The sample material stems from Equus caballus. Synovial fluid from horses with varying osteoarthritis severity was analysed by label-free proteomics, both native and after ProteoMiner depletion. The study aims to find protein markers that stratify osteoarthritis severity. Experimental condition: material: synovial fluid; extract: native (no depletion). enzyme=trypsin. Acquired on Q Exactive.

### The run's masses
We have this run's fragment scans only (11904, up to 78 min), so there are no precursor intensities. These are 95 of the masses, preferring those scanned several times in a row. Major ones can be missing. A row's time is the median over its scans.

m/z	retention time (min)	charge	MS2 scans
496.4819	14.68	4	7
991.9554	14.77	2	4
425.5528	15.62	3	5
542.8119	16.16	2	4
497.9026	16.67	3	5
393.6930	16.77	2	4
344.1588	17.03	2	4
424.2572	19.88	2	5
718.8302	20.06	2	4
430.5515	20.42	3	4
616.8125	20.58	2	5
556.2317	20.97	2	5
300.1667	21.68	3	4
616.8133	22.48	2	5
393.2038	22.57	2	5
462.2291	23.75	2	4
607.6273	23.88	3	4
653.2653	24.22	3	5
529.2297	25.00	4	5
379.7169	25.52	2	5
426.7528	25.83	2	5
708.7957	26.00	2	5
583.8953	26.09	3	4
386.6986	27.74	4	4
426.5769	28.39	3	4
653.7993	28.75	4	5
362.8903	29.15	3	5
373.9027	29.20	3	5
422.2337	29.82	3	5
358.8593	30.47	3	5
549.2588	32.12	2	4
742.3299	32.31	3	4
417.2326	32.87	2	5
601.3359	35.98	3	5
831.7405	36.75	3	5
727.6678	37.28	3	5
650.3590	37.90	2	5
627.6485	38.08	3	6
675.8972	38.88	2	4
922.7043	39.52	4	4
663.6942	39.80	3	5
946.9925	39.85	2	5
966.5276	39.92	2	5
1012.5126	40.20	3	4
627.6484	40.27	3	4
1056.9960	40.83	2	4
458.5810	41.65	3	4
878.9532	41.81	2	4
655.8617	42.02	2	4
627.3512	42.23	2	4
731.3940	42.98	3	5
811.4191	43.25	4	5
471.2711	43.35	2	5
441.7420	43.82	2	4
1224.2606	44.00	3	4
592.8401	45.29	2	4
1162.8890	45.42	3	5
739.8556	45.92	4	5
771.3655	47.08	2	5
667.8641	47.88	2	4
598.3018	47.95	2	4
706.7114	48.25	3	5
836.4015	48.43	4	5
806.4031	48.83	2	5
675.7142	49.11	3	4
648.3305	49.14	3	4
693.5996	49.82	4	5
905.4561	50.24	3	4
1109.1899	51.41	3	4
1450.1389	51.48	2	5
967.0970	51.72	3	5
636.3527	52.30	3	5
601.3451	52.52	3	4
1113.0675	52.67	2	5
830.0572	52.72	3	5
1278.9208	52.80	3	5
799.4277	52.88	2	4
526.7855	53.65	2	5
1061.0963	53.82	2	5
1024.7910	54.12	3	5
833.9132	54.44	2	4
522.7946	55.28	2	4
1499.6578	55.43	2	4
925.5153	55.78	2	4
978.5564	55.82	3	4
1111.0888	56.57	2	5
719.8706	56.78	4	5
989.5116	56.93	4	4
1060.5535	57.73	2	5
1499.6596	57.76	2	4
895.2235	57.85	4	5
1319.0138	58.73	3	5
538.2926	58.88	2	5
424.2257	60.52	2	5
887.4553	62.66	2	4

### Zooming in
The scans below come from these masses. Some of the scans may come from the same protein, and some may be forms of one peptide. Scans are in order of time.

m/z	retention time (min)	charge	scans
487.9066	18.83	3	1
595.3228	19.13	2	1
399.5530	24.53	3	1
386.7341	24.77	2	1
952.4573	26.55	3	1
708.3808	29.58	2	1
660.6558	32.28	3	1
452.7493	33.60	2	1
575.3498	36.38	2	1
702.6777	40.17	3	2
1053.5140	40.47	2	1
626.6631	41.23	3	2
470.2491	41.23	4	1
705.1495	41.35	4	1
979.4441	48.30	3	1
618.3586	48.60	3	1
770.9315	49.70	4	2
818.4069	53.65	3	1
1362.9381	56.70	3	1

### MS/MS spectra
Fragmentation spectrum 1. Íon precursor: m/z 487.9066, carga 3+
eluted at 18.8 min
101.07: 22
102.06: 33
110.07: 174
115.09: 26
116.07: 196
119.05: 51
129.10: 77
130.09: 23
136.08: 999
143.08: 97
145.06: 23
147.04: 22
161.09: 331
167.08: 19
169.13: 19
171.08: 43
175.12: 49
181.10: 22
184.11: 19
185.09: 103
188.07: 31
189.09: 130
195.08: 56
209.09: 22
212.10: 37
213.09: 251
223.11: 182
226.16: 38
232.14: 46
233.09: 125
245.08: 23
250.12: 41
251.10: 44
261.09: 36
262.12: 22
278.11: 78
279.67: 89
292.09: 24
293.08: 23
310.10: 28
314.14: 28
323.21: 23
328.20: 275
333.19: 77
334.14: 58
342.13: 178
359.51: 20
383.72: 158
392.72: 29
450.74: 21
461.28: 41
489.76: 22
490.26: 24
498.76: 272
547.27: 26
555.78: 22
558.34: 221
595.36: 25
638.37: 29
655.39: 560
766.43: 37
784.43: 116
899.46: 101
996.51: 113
ID: TSYNPDEPPKTGR
Match confidence: confident, 99%
Peak annotations: y1 +R = 175.12 | y2 +G = 232.14 | y3 +T = 333.19 | y4 +K = 461.28 | y5 +P = 558.34 | y5(2+) = 279.67 | y6 +P = 655.39 | y6(2+) = 328.20 | y7 +E = 784.43 | y7(2+) = 392.72 | y8 +D = 899.46 | y9 +P = 996.51 | y9(2+) = 498.76 | y10(2+) +N = 555.78 | b2 +TS = 189.09 | y6-NH3 = 638.37 | y7-H2O = 766.43 | y7-H2O(2+) = 383.72 | y9-H2O(2+) = 489.76 | y10-NH3(2+) = 547.27 | b2-H2O = 171.08 | b3-H2O = 334.14 | a2 = 161.09 | int(NP-CO) = 184.11 | int(PD-CO) = 185.09 | int(NP) = 212.10 | int(PD) = 213.09 | int(SY-CO) = 223.11 | int(PK) = 226.16 | int(SY-H2O) = 233.09 | int(DE) = 245.08 | int(YN-CO) = 250.12 | int(SY) = 251.10 | int(YN) = 278.11 | int(PPK) = 323.21 | int(PDE) = 342.13 | E immonium = 102.06 | Y immonium = 136.08 | y9-H2O(2+) 13C = 490.26

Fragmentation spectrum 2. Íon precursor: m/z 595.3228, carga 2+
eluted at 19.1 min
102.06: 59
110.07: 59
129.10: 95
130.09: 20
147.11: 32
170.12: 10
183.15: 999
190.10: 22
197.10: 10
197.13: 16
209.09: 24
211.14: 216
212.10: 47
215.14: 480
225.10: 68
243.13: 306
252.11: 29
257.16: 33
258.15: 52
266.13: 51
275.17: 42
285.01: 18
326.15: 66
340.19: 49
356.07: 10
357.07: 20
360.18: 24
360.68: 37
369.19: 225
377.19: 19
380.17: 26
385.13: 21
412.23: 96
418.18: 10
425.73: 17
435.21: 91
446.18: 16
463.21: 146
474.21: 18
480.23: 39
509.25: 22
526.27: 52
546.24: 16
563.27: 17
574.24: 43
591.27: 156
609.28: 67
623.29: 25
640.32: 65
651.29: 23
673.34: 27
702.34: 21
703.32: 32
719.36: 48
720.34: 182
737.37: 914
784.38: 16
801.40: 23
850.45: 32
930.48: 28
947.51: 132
ID: IEPIPNNHQK
Match confidence: confident, 99%
Peak annotations: y1 +K = 147.11 | y2 +Q = 275.17 | y3 +H = 412.23 | y4 +N = 526.27 | y5 +N = 640.32 | y6 +P = 737.37 | y6(2+) = 369.19 | y7 +I = 850.45 | y7(2+) = 425.73 | y8 +P = 947.51 | b2 +IE = 243.13 | b3 +P = 340.19 | y1-H2O = 129.10 | y1-NH3 = 130.09 | y2-H2O = 257.16 | y2-NH3 = 258.15 | y4-NH3 = 509.25 | y5-NH3 = 623.29 | y6-NH3 = 720.34 | y6-NH3(2+) = 360.68 | y8-NH3 = 930.48 | a2 = 215.14 | int(PI-CO) = 183.15 | int(PI) = 211.14 | int(PN) = 212.10 | int(NH) = 252.11 | int(HQ) = 266.13 | int(PNN) = 326.15 | int(NHQ) = 380.17 | int(PNNH) = 463.21 | int(PNNHQ) = 591.27 | int(PIPNNH) = 673.34 | E immonium = 102.06 | H immonium = 110.07

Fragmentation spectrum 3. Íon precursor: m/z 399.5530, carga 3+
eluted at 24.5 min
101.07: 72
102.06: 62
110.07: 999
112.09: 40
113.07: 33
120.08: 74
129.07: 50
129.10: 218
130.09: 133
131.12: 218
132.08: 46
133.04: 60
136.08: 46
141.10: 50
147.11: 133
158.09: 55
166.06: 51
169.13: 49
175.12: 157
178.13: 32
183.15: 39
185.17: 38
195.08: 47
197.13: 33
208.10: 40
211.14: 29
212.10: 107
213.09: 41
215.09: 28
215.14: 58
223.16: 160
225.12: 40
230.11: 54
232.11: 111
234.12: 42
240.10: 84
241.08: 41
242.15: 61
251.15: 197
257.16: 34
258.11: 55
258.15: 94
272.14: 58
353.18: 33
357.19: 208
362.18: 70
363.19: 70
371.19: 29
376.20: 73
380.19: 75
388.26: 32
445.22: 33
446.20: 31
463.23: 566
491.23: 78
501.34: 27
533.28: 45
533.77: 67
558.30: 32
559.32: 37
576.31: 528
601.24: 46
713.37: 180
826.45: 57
ID: LQELHLSSNR
Match confidence: confident, 99%
Peak annotations: y1 +R = 175.12 | y3 +SN = 376.20 | y4 +S = 463.23 | y5 +L = 576.31 | y6 +H = 713.37 | y6(2+) = 357.19 | y7 +L = 826.45 | b2 +LQ = 242.15 | b3 +E = 371.19 | y1-NH3 = 158.09 | y2-NH3 = 272.14 | y4-H2O = 445.22 | y4-NH3 = 446.20 | y5-H2O = 558.30 | y9-H2O(2+) = 533.28 | y9-NH3(2+) = 533.77 | b2-NH3 = 225.12 | b3-H2O = 353.18 | int(LH-CO) = 223.16 | int(QE-CO) = 230.11 | int(QE-H2O) = 240.10 | int(LH) = 251.15 | int(QE) = 258.11 | int(ELH-H2O) = 362.18 | int(ELH) = 380.19 | Q immonium = 101.07 | E immonium = 102.06 | H immonium = 110.07 | R-NH3 immonium = 112.09

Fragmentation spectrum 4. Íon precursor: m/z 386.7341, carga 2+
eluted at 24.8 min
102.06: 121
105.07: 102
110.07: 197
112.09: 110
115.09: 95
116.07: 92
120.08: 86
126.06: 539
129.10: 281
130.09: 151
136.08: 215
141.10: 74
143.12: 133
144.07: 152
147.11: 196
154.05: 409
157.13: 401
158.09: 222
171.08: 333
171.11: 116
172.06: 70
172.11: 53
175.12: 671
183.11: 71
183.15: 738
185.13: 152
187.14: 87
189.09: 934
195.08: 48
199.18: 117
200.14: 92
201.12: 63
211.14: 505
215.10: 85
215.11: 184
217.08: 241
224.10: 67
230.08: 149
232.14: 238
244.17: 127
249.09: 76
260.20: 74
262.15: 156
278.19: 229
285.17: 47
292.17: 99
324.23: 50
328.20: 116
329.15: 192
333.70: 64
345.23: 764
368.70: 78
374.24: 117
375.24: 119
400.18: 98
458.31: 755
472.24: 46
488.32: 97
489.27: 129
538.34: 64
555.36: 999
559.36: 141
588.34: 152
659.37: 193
ID: LAVDNIK
Match confidence: fairly confident, 90%
Peak annotations: y1 +K = 147.11 | y2 +I = 260.20 | y3 +N = 374.24 | y4 +D = 489.27 | y5 +V = 588.34 | y6 +A = 659.37 | b2 +LA = 185.13 | y1-H2O = 129.10 | y1-NH3 = 130.09 | y4-NH3 = 472.24 | a2 = 157.13

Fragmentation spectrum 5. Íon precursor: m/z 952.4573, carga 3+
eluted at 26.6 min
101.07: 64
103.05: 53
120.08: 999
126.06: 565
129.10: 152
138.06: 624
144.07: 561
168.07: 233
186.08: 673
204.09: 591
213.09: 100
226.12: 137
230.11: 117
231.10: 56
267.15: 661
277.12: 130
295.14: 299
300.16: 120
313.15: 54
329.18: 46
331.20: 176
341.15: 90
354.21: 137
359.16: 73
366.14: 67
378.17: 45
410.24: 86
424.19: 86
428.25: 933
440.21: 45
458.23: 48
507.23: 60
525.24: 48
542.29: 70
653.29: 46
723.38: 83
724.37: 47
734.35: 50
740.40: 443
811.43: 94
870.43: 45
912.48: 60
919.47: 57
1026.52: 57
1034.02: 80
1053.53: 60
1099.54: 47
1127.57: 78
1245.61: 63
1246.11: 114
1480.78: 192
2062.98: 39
ID: FFETQVEEPQKTNTAPTNPPSK, carrying O-linked sugar of composition HexNAc1Hex1 (+365.132 Da) at an undetermined site
Match confidence: fairly confident, 90%
Peak annotations: y3 +PSK = 331.20 | y4 +P = 428.25 | y5 +N = 542.29 | y7 +PT = 740.40 | y8 +A = 811.43 | y9 +T = 912.48 | y10 +N = 1026.52 | y11 +T = 1127.57 | y14 +PQK = 1480.78 | y17(2+) +VEE = 919.47 | y19(2+) +TQ = 1034.02 | b2 +FF = 295.14 | b3 +E = 424.19 | b4 +T = 525.24 | b5 +Q = 653.29 | b18 = 2062.98 | y1-H2O = 129.10 | y4-H2O = 410.24 | y7-NH3 = 723.38 | b4-H2O = 507.23 | b6-H2O = 734.35 | a2 = 267.15 | ox HexNAc fragment = 138.06 | ox HexNAc fragment = 144.07 | ox HexNAc-2H2O = 168.07 | ox HexNAc-H2O = 186.08 | ox HexNAc = 204.09 | ox HexHexNAc = 366.14 | Y0(2+) = 1245.61 | int(ET-H2O) = 213.09 | int(PQ) = 226.12 | int(TQ) = 230.11 | int(ET) = 231.10 | int(FE) = 277.12 | int(PTN) = 313.15 | int(TQV) = 329.18 | int(ETQ-H2O) = 341.15 | int(PQK) = 354.21 | int(ETQ) = 359.16 | int(FET) = 378.17 | int(ETQV) = 458.23 | Q immonium = 101.07 | F immonium = 120.08 | Y0(2+) 13C = 1246.11

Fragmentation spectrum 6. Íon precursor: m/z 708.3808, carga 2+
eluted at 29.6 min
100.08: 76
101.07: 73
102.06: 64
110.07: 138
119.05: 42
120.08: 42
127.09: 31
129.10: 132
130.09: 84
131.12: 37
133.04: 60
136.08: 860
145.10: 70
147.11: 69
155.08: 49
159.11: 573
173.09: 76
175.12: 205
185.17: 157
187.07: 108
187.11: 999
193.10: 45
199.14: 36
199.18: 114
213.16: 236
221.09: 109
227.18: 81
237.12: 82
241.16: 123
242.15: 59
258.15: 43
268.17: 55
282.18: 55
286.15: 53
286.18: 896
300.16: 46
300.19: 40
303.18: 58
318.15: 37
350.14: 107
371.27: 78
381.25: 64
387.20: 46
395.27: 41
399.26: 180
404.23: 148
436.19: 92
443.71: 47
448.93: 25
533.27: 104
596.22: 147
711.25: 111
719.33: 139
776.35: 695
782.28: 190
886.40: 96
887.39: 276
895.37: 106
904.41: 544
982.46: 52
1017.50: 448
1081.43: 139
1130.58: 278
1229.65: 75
ID: SVVLLQGGEETQR
Match confidence: confident, 99%
Peak annotations: y1 +R = 175.12 | y2 +Q = 303.18 | y3 +T = 404.23 | y4 +E = 533.27 | y6 +GE = 719.33 | y7 +G = 776.35 | y8 +Q = 904.41 | y9 +L = 1017.50 | y10 +L = 1130.58 | y11 +V = 1229.65 | b2 +SV = 187.11 | b3 +V = 286.18 | b4 +L = 399.26 | y2-NH3 = 286.15 | y3-NH3 = 387.20 | y8-H2O = 886.40 | y8-NH3 = 887.39 | y8-H2O(2+) = 443.71 | b3-H2O = 268.17 | b4-H2O = 381.25 | a2 = 159.11 | a4 = 371.27 | int(VL-CO) = 185.17 | int(GE) = 187.07 | int(VV) = 199.14 | int(LL-CO) = 199.18 | int(VL) = 213.16 | int(LL) = 227.18 | int(LQ) = 242.15 | Q immonium = 101.07 | E immonium = 102.06
Apparently also in the isolation window: ATYGELADC[Carbamidomethyl]C[Carbamidomethyl]EK, 2+, precursor 708.80. Ions: y1 = 147.11 | b2 = 173.09 | y3 = 436.19 | y4 = 596.22 | y5 = 711.25 | y6 = 782.28 | y7 = 895.37 | y9 = 1081.43

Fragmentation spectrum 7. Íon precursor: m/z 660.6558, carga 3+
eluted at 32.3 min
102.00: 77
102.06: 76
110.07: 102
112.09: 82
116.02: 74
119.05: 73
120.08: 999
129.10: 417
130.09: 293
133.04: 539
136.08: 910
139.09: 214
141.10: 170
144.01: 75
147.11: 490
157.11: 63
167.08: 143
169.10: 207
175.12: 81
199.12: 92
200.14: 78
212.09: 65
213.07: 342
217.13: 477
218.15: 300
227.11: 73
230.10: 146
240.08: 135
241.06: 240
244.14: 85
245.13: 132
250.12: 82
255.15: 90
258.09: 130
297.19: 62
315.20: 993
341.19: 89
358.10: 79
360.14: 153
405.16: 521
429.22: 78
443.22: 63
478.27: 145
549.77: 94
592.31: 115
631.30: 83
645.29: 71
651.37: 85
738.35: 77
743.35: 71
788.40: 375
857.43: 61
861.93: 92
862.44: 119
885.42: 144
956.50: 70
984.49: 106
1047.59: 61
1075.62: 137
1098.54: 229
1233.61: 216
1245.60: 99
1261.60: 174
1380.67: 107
ID: C[Carbamidomethyl]PFPSRPENGFVNYPAK
Match confidence: confident, 99%
Peak annotations: y1 +K = 147.11 | y2 +A = 218.15 | y3 +P = 315.20 | y4 +Y = 478.27 | y5 +N = 592.31 | y14(2+) = 788.40 | y15(2+) +F = 861.93 | b2 +C[Carbamidomethyl]P = 258.09 | b3 +F = 405.16 | b11(2+) = 645.29 | y1-H2O = 129.10 | y1-NH3 = 130.09 | y2-H2O = 200.14 | y3-H2O = 297.19 | b2-H2O = 240.08 | a1 = 133.04 | a2 = 230.10 | int(PA-CO) = 141.10 | int(PA) = 169.10 | int(PF-CO) = 217.13 | int(SR) = 244.14 | int(PF) = 245.13 | int(PSR) = 341.19 | int(PFPS) = 429.22 | E immonium = 102.06 | R-NH3 immonium = 112.09 | F immonium = 120.08 | Y immonium = 136.08 | y15(2+) 13C = 862.44

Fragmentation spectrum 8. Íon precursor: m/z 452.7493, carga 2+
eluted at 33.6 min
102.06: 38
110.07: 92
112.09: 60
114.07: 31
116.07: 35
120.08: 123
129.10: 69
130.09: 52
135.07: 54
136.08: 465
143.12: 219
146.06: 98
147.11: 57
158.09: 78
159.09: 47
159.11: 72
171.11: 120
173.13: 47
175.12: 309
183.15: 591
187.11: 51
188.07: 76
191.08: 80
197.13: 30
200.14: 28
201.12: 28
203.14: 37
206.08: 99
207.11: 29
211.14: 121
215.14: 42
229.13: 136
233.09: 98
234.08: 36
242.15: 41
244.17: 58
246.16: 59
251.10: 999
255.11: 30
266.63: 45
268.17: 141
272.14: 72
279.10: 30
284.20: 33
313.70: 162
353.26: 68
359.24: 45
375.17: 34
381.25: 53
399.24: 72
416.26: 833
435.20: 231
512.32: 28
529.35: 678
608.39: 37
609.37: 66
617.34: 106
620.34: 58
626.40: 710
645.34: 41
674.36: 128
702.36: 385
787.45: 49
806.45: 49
ID: DYPLGLAR
Match confidence: confident, 99%
Peak annotations: y1 +R = 175.12 | y2 +A = 246.16 | y3 +L = 359.24 | y4 +G = 416.26 | y5 +L = 529.35 | y6 +P = 626.40 | y6(2+) = 313.70 | b2 +DY = 279.10 | y1-NH3 = 158.09 | y2-NH3 = 229.13 | y4-NH3 = 399.24 | y5-NH3 = 512.32 | y6-NH3 = 609.37 | a2 = 251.10 | int(LG-CO) = 143.12 | int(LG) = 171.11 | int(PL-CO) = 183.15 | int(PL) = 211.14 | int(GLA) = 242.15 | int(PLG) = 268.17 | int(LGL) = 284.20 | int(PLGL) = 381.25 | R-NH3 immonium = 112.09 | Y immonium = 136.08

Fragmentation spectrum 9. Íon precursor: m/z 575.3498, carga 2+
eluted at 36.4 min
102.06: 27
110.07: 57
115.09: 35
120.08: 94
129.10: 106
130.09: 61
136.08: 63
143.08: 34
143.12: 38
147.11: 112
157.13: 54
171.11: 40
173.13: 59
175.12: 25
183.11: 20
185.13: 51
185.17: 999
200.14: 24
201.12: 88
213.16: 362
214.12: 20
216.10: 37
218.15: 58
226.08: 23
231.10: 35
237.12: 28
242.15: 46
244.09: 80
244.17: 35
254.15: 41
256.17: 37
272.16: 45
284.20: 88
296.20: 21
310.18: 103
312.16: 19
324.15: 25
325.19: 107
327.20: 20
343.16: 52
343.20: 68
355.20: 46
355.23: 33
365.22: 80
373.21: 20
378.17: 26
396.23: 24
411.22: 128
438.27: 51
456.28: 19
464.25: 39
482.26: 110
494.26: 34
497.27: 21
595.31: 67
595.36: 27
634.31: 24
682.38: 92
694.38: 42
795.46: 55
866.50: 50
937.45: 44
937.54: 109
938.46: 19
ID: IVAALSIATYK
Match confidence: confident, 99%
Peak annotations: y1 +K = 147.11 | y2 +Y = 310.18 | y3 +T = 411.22 | y4 +A = 482.26 | y6 +SI = 682.38 | y7 +L = 795.46 | y8 +A = 866.50 | y9 +A = 937.54 | b2 +IV = 213.16 | b3 +A = 284.20 | b4 +A = 355.23 | y1-H2O = 129.10 | y1-NH3 = 130.09 | y4-H2O = 464.25 | a2 = 185.17 | int(AA-CO) = 115.09 | int(AA) = 143.08 | int(VA-CO) = 143.12 | int(AL-CO) = 157.13 | int(VA) = 171.11 | int(LS-CO) = 173.13 | int(LS-H2O) = 183.11 | int(AL) = 185.13 | int(LS) = 201.12 | int(VAA) = 242.15 | int(ALS-H2O) = 254.15 | int(AAL) = 256.17 | int(ALS) = 272.16 | int(AALS) = 343.20 | int(SIAT) = 373.21 | Y immonium = 136.08

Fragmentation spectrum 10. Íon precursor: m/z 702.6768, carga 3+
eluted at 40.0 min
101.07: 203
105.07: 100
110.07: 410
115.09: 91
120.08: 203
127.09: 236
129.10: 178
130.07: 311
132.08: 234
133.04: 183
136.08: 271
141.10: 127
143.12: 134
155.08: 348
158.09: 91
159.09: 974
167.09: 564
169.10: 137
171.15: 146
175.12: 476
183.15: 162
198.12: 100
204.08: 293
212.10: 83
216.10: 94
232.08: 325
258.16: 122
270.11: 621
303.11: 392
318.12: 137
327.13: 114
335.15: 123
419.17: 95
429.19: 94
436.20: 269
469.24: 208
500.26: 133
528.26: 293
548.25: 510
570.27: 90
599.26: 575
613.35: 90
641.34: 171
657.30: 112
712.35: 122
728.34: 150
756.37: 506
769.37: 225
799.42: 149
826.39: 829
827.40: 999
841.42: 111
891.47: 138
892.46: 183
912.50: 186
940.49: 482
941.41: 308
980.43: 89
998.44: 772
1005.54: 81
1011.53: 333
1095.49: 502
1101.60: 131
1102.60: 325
ID: [Carbamidomethyl]-VSFHLDALAPGDGGLYTC[Carbamidomethyl]R
Match confidence: tentative, 40%
Other contenders: VSFH[Carbamidomethyl]LDALAPGDGGLYTC[Carbamidomethyl]R, doubtful, 35%
Peak annotations, taking the likeliest candidate: y1 +R = 175.12 | y2 +C[Carbamidomethyl] = 335.15 | y3 +T = 436.20 | y4 +Y = 599.26 | y5 +L = 712.35 | y6 +G = 769.37 | y7 +G = 826.39 | y8 +D = 941.41 | y9 +G = 998.44 | y10 +P = 1095.49 | y10(2+) = 548.25 | b4 = 528.26 | b5 +L = 641.34 | b6 +D = 756.37 | b7 +A = 827.40 | b8 +L = 940.49 | b9 +A = 1011.53 | y1-NH3 = 158.09 | y2-NH3 = 318.12 | y3-NH3 = 419.17 | y9-H2O = 980.43 | a1 = 129.10 | a4 = 500.26 | a5 = 613.35 | a7 = 799.42 | a8 = 912.50 | int(PG-CO) = 127.09 | int(AP-CO) = 141.10 | int(PG) = 155.08 | int(AP) = 169.10 | int(PGD) = 270.11 | int(PGDG) = 327.13 | H immonium = 110.07 | F immonium = 120.08 | C(cam) immonium = 133.04 | Y immonium = 136.08

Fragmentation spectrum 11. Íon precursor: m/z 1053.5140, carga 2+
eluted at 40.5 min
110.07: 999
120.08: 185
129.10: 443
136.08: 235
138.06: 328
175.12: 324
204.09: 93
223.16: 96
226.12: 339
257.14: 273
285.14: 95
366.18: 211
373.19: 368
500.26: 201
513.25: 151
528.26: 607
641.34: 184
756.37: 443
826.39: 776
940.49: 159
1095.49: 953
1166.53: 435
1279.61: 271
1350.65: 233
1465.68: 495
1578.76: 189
ID: [Carbamidomethyl]-VSFHLDALAPGDGGLYTC[Carbamidomethyl]R
Match confidence: tentative, 40%
Peak annotations: y1 +R = 175.12 | y7 = 826.39 | y10 +PGD = 1095.49 | y11 +A = 1166.53 | y12 +L = 1279.61 | y13 +A = 1350.65 | y14 +D = 1465.68 | y15 +L = 1578.76 | b4 = 528.26 | b5 +L = 641.34 | b6 +D = 756.37 | b8 +AL = 940.49 | b2-H2O = 226.12 | b3-H2O = 373.19 | a1 = 129.10 | a4 = 500.26 | int(FH-CO) = 257.14 | int(FH) = 285.14 | int(HLD) = 366.18 | int(FHLD) = 513.25 | H immonium = 110.07 | F immonium = 120.08 | Y immonium = 136.08

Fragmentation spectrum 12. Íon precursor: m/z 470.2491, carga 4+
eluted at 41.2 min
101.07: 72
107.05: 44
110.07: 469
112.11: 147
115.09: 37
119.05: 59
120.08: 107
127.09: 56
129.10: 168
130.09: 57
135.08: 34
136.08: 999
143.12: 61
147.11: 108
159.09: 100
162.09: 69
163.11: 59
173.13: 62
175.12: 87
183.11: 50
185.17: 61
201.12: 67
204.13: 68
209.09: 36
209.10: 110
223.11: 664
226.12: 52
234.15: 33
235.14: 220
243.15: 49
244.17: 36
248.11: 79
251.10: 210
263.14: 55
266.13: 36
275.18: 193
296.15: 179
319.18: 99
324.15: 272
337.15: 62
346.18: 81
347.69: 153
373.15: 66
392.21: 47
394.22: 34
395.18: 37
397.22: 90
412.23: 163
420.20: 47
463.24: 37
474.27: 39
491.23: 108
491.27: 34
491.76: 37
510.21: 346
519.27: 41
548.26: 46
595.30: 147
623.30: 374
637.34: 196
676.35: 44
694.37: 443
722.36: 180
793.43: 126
ID: HWADLVLSYVGPQHAGK
Match confidence: confident, 99%
Peak annotations: y1 +K = 147.11 | y2 +G = 204.13 | y3 +A = 275.18 | y4 +H = 412.23 | y6 +PQ = 637.34 | y6(2+) = 319.18 | y7 +G = 694.37 | y7(2+) = 347.69 | y8 +V = 793.43 | y8(2+) = 397.22 | b2 +HW = 324.15 | b3 +A = 395.18 | b4 +D = 510.21 | b5 +L = 623.30 | b6 +V = 722.36 | y1-H2O = 129.10 | y1-NH3 = 130.09 | y4-H2O = 394.22 | a2 = 296.15 | a5 = 595.30 | int(LS-CO) = 173.13 | int(LS-H2O) = 183.11 | int(LS) = 201.12 | int(HA) = 209.10 | int(SY-CO) = 223.11 | int(PQ) = 226.12 | int(YV-CO) = 235.14 | int(SY) = 251.10 | int(YV) = 263.14 | int(QH) = 266.13 | int(WAD) = 373.15 | int(GPQH) = 420.20 | Q immonium = 101.07 | H immonium = 110.07 | Y immonium = 136.08 | W immonium = 159.09

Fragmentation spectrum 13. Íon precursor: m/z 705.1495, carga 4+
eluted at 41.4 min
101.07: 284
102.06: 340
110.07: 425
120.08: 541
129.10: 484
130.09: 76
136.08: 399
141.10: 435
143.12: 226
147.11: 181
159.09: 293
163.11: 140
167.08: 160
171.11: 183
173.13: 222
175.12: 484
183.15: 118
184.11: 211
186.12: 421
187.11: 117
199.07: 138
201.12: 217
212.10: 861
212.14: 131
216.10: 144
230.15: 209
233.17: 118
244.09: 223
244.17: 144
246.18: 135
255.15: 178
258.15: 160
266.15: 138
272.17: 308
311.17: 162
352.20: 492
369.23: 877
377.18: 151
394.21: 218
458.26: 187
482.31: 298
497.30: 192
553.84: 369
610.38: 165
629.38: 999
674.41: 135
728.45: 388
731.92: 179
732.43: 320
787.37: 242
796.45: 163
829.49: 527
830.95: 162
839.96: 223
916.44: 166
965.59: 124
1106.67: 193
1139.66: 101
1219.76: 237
ID: [Carbamidomethyl]-KVEVRPQVLIQDESPNVTVFIPPR
Match confidence: tentative, 60%
Other contenders: K[Carbamidomethyl]VEVRPQVLIQDESPNVTVFIPPR, doubtful, 10%; KVE[Carbamidomethyl]VRPQVLIQDESPNVTVFIPPR, doubtful, 10%
Peak annotations, taking the likeliest candidate: y1 +R = 175.12 | y2 +P = 272.17 | y3 +P = 369.23 | y4 +I = 482.31 | y5 +F = 629.38 | y6 +V = 728.45 | y7 +T = 829.49 | y10 +PNV = 1139.66 | b1 +[Carbamidomethyl]-K = 186.12 | b8(2+) = 497.30 | b9 +L = 1106.67 | b9(2+) = 553.84 | b10 +I = 1219.76 | b10(2+) = 610.38 | b11(2+) +Q = 674.41 | b12(2+) +D = 731.92 | b13(2+) +E = 796.45 | b14(2+) +S = 839.96 | y2-NH3 = 255.15 | y3-NH3 = 352.20 | b14-H2O(2+) = 830.95 | int(VT-CO) = 173.13 | int(PN-CO) = 184.11 | int(VT) = 201.12 | int(PN) = 212.10 | int(QD-CO) = 216.10 | int(QD) = 244.09 | int(PNV) = 311.17 | Q immonium = 101.07 | E immonium = 102.06 | F immonium = 120.08

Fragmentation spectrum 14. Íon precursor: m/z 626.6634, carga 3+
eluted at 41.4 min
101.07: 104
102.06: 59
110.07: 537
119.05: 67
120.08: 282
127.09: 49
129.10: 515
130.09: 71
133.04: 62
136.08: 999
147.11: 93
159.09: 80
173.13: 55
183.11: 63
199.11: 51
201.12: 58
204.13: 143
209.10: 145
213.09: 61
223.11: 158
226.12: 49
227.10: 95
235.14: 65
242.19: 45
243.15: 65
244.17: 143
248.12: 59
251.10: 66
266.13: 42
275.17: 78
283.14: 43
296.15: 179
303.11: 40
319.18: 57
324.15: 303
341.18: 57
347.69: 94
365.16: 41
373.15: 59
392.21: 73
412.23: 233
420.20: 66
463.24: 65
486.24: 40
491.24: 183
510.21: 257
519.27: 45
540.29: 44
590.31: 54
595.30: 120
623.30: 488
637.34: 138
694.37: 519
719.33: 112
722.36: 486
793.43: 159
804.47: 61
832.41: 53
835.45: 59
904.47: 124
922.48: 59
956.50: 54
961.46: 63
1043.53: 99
Same neutral mass as scan 12, in a different charge state and at about the same time. Recurring here: scan 12's y2, y3, y4, y6, y6(2+), y7, y7(2+) and y8.
ID: HWADLVLSYVGPQHAGK
Match confidence: confident, 99%
Peak annotations: y1 +K = 147.11 | y2 +G = 204.13 | y3 +A = 275.17 | y4 +H = 412.23 | y5 +Q = 540.29 | y6 +P = 637.34 | y6(2+) = 319.18 | y7 +G = 694.37 | y7(2+) = 347.69 | y8 +V = 793.43 | y9 +Y = 956.50 | y10 +S = 1043.53 | b2 +HW = 324.15 | b4 +AD = 510.21 | b5 +L = 623.30 | b6 +V = 722.36 | b7 +L = 835.45 | b8 +S = 922.48 | y1-H2O = 129.10 | y1-NH3 = 130.09 | b8-H2O = 904.47 | a2 = 296.15 | a5 = 595.30 | int(LS-CO) = 173.13 | int(LS-H2O) = 183.11 | int(LS) = 201.12 | int(HA) = 209.10 | int(SY-CO) = 223.11 | int(PQ) = 226.12 | int(SY) = 251.10 | int(QH) = 266.13 | int(GPQ) = 283.14 | int(WAD) = 373.15 | int(GPQH) = 420.20 | int(WADL) = 486.24 | int(PQHAG) = 491.24 | Q immonium = 101.07 | H immonium = 110.07 | Y immonium = 136.08 | W immonium = 159.09

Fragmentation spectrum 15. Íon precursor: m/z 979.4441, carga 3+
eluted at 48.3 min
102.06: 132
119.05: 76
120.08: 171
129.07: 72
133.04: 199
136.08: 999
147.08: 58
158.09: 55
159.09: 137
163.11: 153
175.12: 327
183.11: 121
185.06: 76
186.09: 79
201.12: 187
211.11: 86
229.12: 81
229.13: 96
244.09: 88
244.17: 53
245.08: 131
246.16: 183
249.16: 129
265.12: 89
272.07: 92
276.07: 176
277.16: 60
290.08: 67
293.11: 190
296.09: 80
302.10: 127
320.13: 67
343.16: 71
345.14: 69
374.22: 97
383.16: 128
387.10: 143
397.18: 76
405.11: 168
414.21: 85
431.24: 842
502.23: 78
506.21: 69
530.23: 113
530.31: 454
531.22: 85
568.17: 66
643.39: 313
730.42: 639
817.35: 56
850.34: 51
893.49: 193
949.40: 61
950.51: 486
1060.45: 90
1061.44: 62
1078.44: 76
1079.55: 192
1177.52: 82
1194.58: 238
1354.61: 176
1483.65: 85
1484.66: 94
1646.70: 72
ID: EVN[Deamidated]GFWTNEVLYEC[Carbamidomethyl]DEGYSLVGQAR
Match confidence: fairly confident, 95%
Peak annotations: y1 +R = 175.12 | y2 +A = 246.16 | y3 +Q = 374.22 | y4 +G = 431.24 | y5 +V = 530.31 | y6 +L = 643.39 | y7 +S = 730.42 | y8 +Y = 893.49 | y9 +G = 950.51 | y10 +E = 1079.55 | y11 +D = 1194.58 | y12 +C[Carbamidomethyl] = 1354.61 | y13 +E = 1483.65 | y14 +Y = 1646.70 | b2 +EV = 229.12 | b8 = 949.40 | b9 +E = 1078.44 | b10 +V = 1177.52 | y1-NH3 = 158.09 | y2-NH3 = 229.13 | y4-NH3 = 414.21 | b2-H2O = 211.11 | b4-H2O = 383.16 | b5-H2O = 530.23 | b7-H2O = 817.35 | a1 = 102.06 | a2 = 201.12 | int(GQ) = 186.09 | int(NE) = 244.09 | int(DE) = 245.08 | int(LY-CO) = 249.16 | int(YE-CO) = 265.12 | int(EC[Carbamidomethyl]-H2O) = 272.07 | int(C[Carbamidomethyl]D) = 276.07 | int(LY) = 277.16 | int(EC[Carbamidomethyl]) = 290.08 | int(YE) = 293.11 | int(DEG) = 302.10 | int(N[Deamidated]GF) = 320.13 | int(NEV) = 343.16 | int(TNE) = 345.14 | int(EC[Carbamidomethyl]D-H2O) = 387.10 | int(EC[Carbamidomethyl]D) = 405.11 | int(N[Deamidated]GFW) = 506.21 | int(WTNE) = 531.22 | int(YEC[Carbamidomethyl]D) = 568.17 | F immonium = 120.08 | C(cam) immonium = 133.04 | Y immonium = 136.08 | W immonium = 159.09

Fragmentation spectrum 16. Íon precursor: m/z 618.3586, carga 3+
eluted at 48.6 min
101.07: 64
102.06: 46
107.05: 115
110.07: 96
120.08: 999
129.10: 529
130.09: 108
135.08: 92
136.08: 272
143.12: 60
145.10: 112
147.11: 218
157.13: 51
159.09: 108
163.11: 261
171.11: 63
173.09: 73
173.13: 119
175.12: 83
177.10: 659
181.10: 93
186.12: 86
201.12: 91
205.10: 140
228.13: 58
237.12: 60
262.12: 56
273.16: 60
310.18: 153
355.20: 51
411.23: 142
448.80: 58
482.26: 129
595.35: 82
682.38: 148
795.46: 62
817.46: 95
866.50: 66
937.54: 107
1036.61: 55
Compared with scan 9, the neutral mass is about 703.37 Da heavier. Recurring here: that scan's y1, y2, y3, y4, y6, y7, y8 and y9.
ID: GFGGLSGKIVAALSIATYK
Match confidence: confident, 99%
Peak annotations: y1 +K = 147.11 | y2 +Y = 310.18 | y3 +T = 411.23 | y4 +A = 482.26 | y5 +I = 595.35 | y6 +S = 682.38 | y7 +L = 795.46 | y8 +A = 866.50 | y9 +A = 937.54 | y10 +V = 1036.61 | b2 +GF = 205.10 | b3 +G = 262.12 | b9 = 817.46 | y1-H2O = 129.10 | y1-NH3 = 130.09 | a2 = 177.10 | int(GL-CO) = 143.12 | int(AT-CO) = 145.10 | int(GL) = 171.11 | int(AT) = 173.09 | int(LS-CO) = 173.13 | int(GK) = 186.12 | int(LS) = 201.12 | int(GGL) = 228.13 | int(SGK) = 273.16 | F immonium = 120.08 | Y immonium = 136.08

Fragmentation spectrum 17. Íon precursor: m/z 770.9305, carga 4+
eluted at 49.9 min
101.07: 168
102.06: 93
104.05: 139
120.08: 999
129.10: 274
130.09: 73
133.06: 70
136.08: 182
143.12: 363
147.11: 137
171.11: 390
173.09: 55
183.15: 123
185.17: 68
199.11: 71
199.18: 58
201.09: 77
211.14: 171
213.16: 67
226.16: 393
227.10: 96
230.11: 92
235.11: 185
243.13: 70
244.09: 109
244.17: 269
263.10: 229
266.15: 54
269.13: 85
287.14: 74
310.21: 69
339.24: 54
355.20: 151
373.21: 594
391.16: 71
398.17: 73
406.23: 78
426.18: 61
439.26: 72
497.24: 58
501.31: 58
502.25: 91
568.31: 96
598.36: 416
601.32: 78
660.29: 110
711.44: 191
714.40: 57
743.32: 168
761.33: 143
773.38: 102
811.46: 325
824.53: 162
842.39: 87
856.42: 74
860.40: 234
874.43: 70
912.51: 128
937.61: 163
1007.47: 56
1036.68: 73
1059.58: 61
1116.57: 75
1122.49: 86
ID: VAEGTQVIELPFKGDDITMVLILPKPEK
Match confidence: fairly confident, 90%
Peak annotations: y1 +K = 147.11 | y3 +PE = 373.21 | y4 +K = 501.31 | y5 +P = 598.36 | y6 +L = 711.44 | y7 +I = 824.53 | y8 +L = 937.61 | y9 +V = 1036.68 | b2 +VA = 171.11 | y1-H2O = 129.10 | y1-NH3 = 130.09 | y3-H2O = 355.20 | a2 = 143.12 | int(AE-CO) = 173.09 | int(LP-CO) = 183.15 | int(VI-CO) = 185.17 | int(PE-CO) = 199.11 | int(AE) = 201.09 | int(LP) = 211.14 | int(VI) = 213.16 | int(PK) = 226.16 | int(PE) = 227.10 | int(TQ) = 230.11 | int(IE) = 243.13 | int(GTQ-H2O) = 269.13 | int(GTQ) = 287.14 | int(LPK) = 339.24 | Q immonium = 101.07 | E immonium = 102.06 | M immonium = 104.05 | F immonium = 120.08

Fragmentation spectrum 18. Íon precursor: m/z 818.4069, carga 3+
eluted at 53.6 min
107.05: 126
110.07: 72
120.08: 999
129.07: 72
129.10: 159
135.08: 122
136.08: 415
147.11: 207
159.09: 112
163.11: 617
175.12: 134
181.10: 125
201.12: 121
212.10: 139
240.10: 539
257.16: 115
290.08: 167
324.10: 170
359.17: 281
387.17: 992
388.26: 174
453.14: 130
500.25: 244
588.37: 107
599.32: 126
ID: QQ[Ammonia-loss]FLVYC[Carbamidomethyl]EIDATGNGWTVLQK
Match confidence: doubtful, 20%
Other contenders: Q[Ammonia-loss]QFLVYC[Carbamidomethyl]EIDATGNGWTVLQK, doubtful, 10%; QQFLVYC[Carbamidomethyl]EIDATGN[Ammonia-loss]GWTVLQK, doubtful, 5%
Peak annotations, taking the likeliest candidate: y1 +K = 147.11 | y3 +LQ = 388.26 | y5 +TV = 588.37 | b2 +QQ[Ammonia-loss] = 240.10 | b3 +F = 387.17 | b4 +L = 500.25 | b5 +V = 599.32 | y1-H2O = 129.10 | y2-H2O = 257.16 | a2 = 212.10 | a3 = 359.17 | int(TV) = 201.12 | int(C[Carbamidomethyl]E) = 290.08 | int(YC[Carbamidomethyl]) = 324.10 | int(YC[Carbamidomethyl]E) = 453.14 | F immonium = 120.08 | Y immonium = 136.08 | W immonium = 159.09

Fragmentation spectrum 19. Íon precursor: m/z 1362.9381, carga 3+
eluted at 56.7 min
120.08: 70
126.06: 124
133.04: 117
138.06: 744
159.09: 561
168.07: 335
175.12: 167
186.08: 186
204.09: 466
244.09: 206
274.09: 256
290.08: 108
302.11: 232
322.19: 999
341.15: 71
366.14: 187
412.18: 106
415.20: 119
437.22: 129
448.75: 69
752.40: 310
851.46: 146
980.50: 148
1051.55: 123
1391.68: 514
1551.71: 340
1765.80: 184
ID: DGVGDIC[Carbamidomethyl]ETDFDQDQVIDWIDVC[Carbamidomethyl]PENAEVTLTDFR
Match confidence: fairly confident, 90%
Peak annotations: y1 +R = 175.12 | y2 +F = 322.19 | y3 +D = 437.22 | y6 +TLT = 752.40 | y7 +V = 851.46 | y8 +E = 980.50 | y9 +A = 1051.55 | y12 +PEN = 1391.68 | y13 +C[Carbamidomethyl] = 1551.71 | y15 +DV = 1765.80 | int(DQ) = 244.09 | int(C[Carbamidomethyl]E) = 290.08 | int(DW) = 302.11 | int(PEN) = 341.15 | int(PENA) = 412.18 | int(IDW) = 415.20 | F immonium = 120.08 | C(cam) immonium = 133.04 | W immonium = 159.09

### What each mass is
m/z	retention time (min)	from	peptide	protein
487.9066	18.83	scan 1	TSYNPDEPPKTGR	FGG
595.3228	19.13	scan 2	IEPIPNNHQK	IGHM
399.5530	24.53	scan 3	LQELHLSSNR	LRG1
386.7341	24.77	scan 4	LAVDNIK	Complement C2 (A0A3Q2IDE0)
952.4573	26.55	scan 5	FFETQVEEPQKTNTAPTNPPSK with O-linked sugar of composition HexNAc1Hex1 (+365.132 Da); the site is not settled	FETUB
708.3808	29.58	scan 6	SVVLLQGGEETQR	PEPD
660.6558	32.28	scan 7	C[Carbamidomethyl]PFPSRPENGFVNYPAK	APOH
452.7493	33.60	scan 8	DYPLGLAR	Complement C3 (A0A9L0RG95)
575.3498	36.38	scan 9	IVAALSIATYK	SMB domain-containing protein (F6VTD3)
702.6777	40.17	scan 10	[Carbamidomethyl]-VSFHLDALAPGDGGLYTC[Carbamidomethyl]R (only a guess)	A1BG, if the peptide is right
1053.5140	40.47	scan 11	[Carbamidomethyl]-VSFHLDALAPGDGGLYTC[Carbamidomethyl]R (only a guess)	A1BG, if the peptide is right
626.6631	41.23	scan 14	HWADLVLSYVGPQHAGK	A1BG
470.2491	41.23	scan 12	HWADLVLSYVGPQHAGK	A1BG
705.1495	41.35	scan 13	[Carbamidomethyl]-KVEVRPQVLIQDESPNVTVFIPPR (uncertain)	IGHM, if the peptide is right
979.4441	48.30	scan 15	EVN[Deamidated]GFWTNEVLYEC[Carbamidomethyl]DEGYSLVGQAR	C4BPA
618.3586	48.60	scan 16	GFGGLSGKIVAALSIATYK	SMB domain-containing protein (F6VTD3)
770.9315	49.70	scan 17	VAEGTQVIELPFKGDDITMVLILPKPEK	SERPINC1
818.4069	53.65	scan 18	QQ[Ammonia-loss]FLVYC[Carbamidomethyl]EIDATGNGWTVLQK (only a guess)	FGG, if the peptide is right
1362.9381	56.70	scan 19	DGVGDIC[Carbamidomethyl]ETDFDQDQVIDWIDVC[Carbamidomethyl]PENAEVTLTDFR	THBS4

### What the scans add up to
- Scans 9 and 16: 2 peptides of SMB domain-containing protein (F6VTD3). These scans cover residues 201-219 of its 374 residues.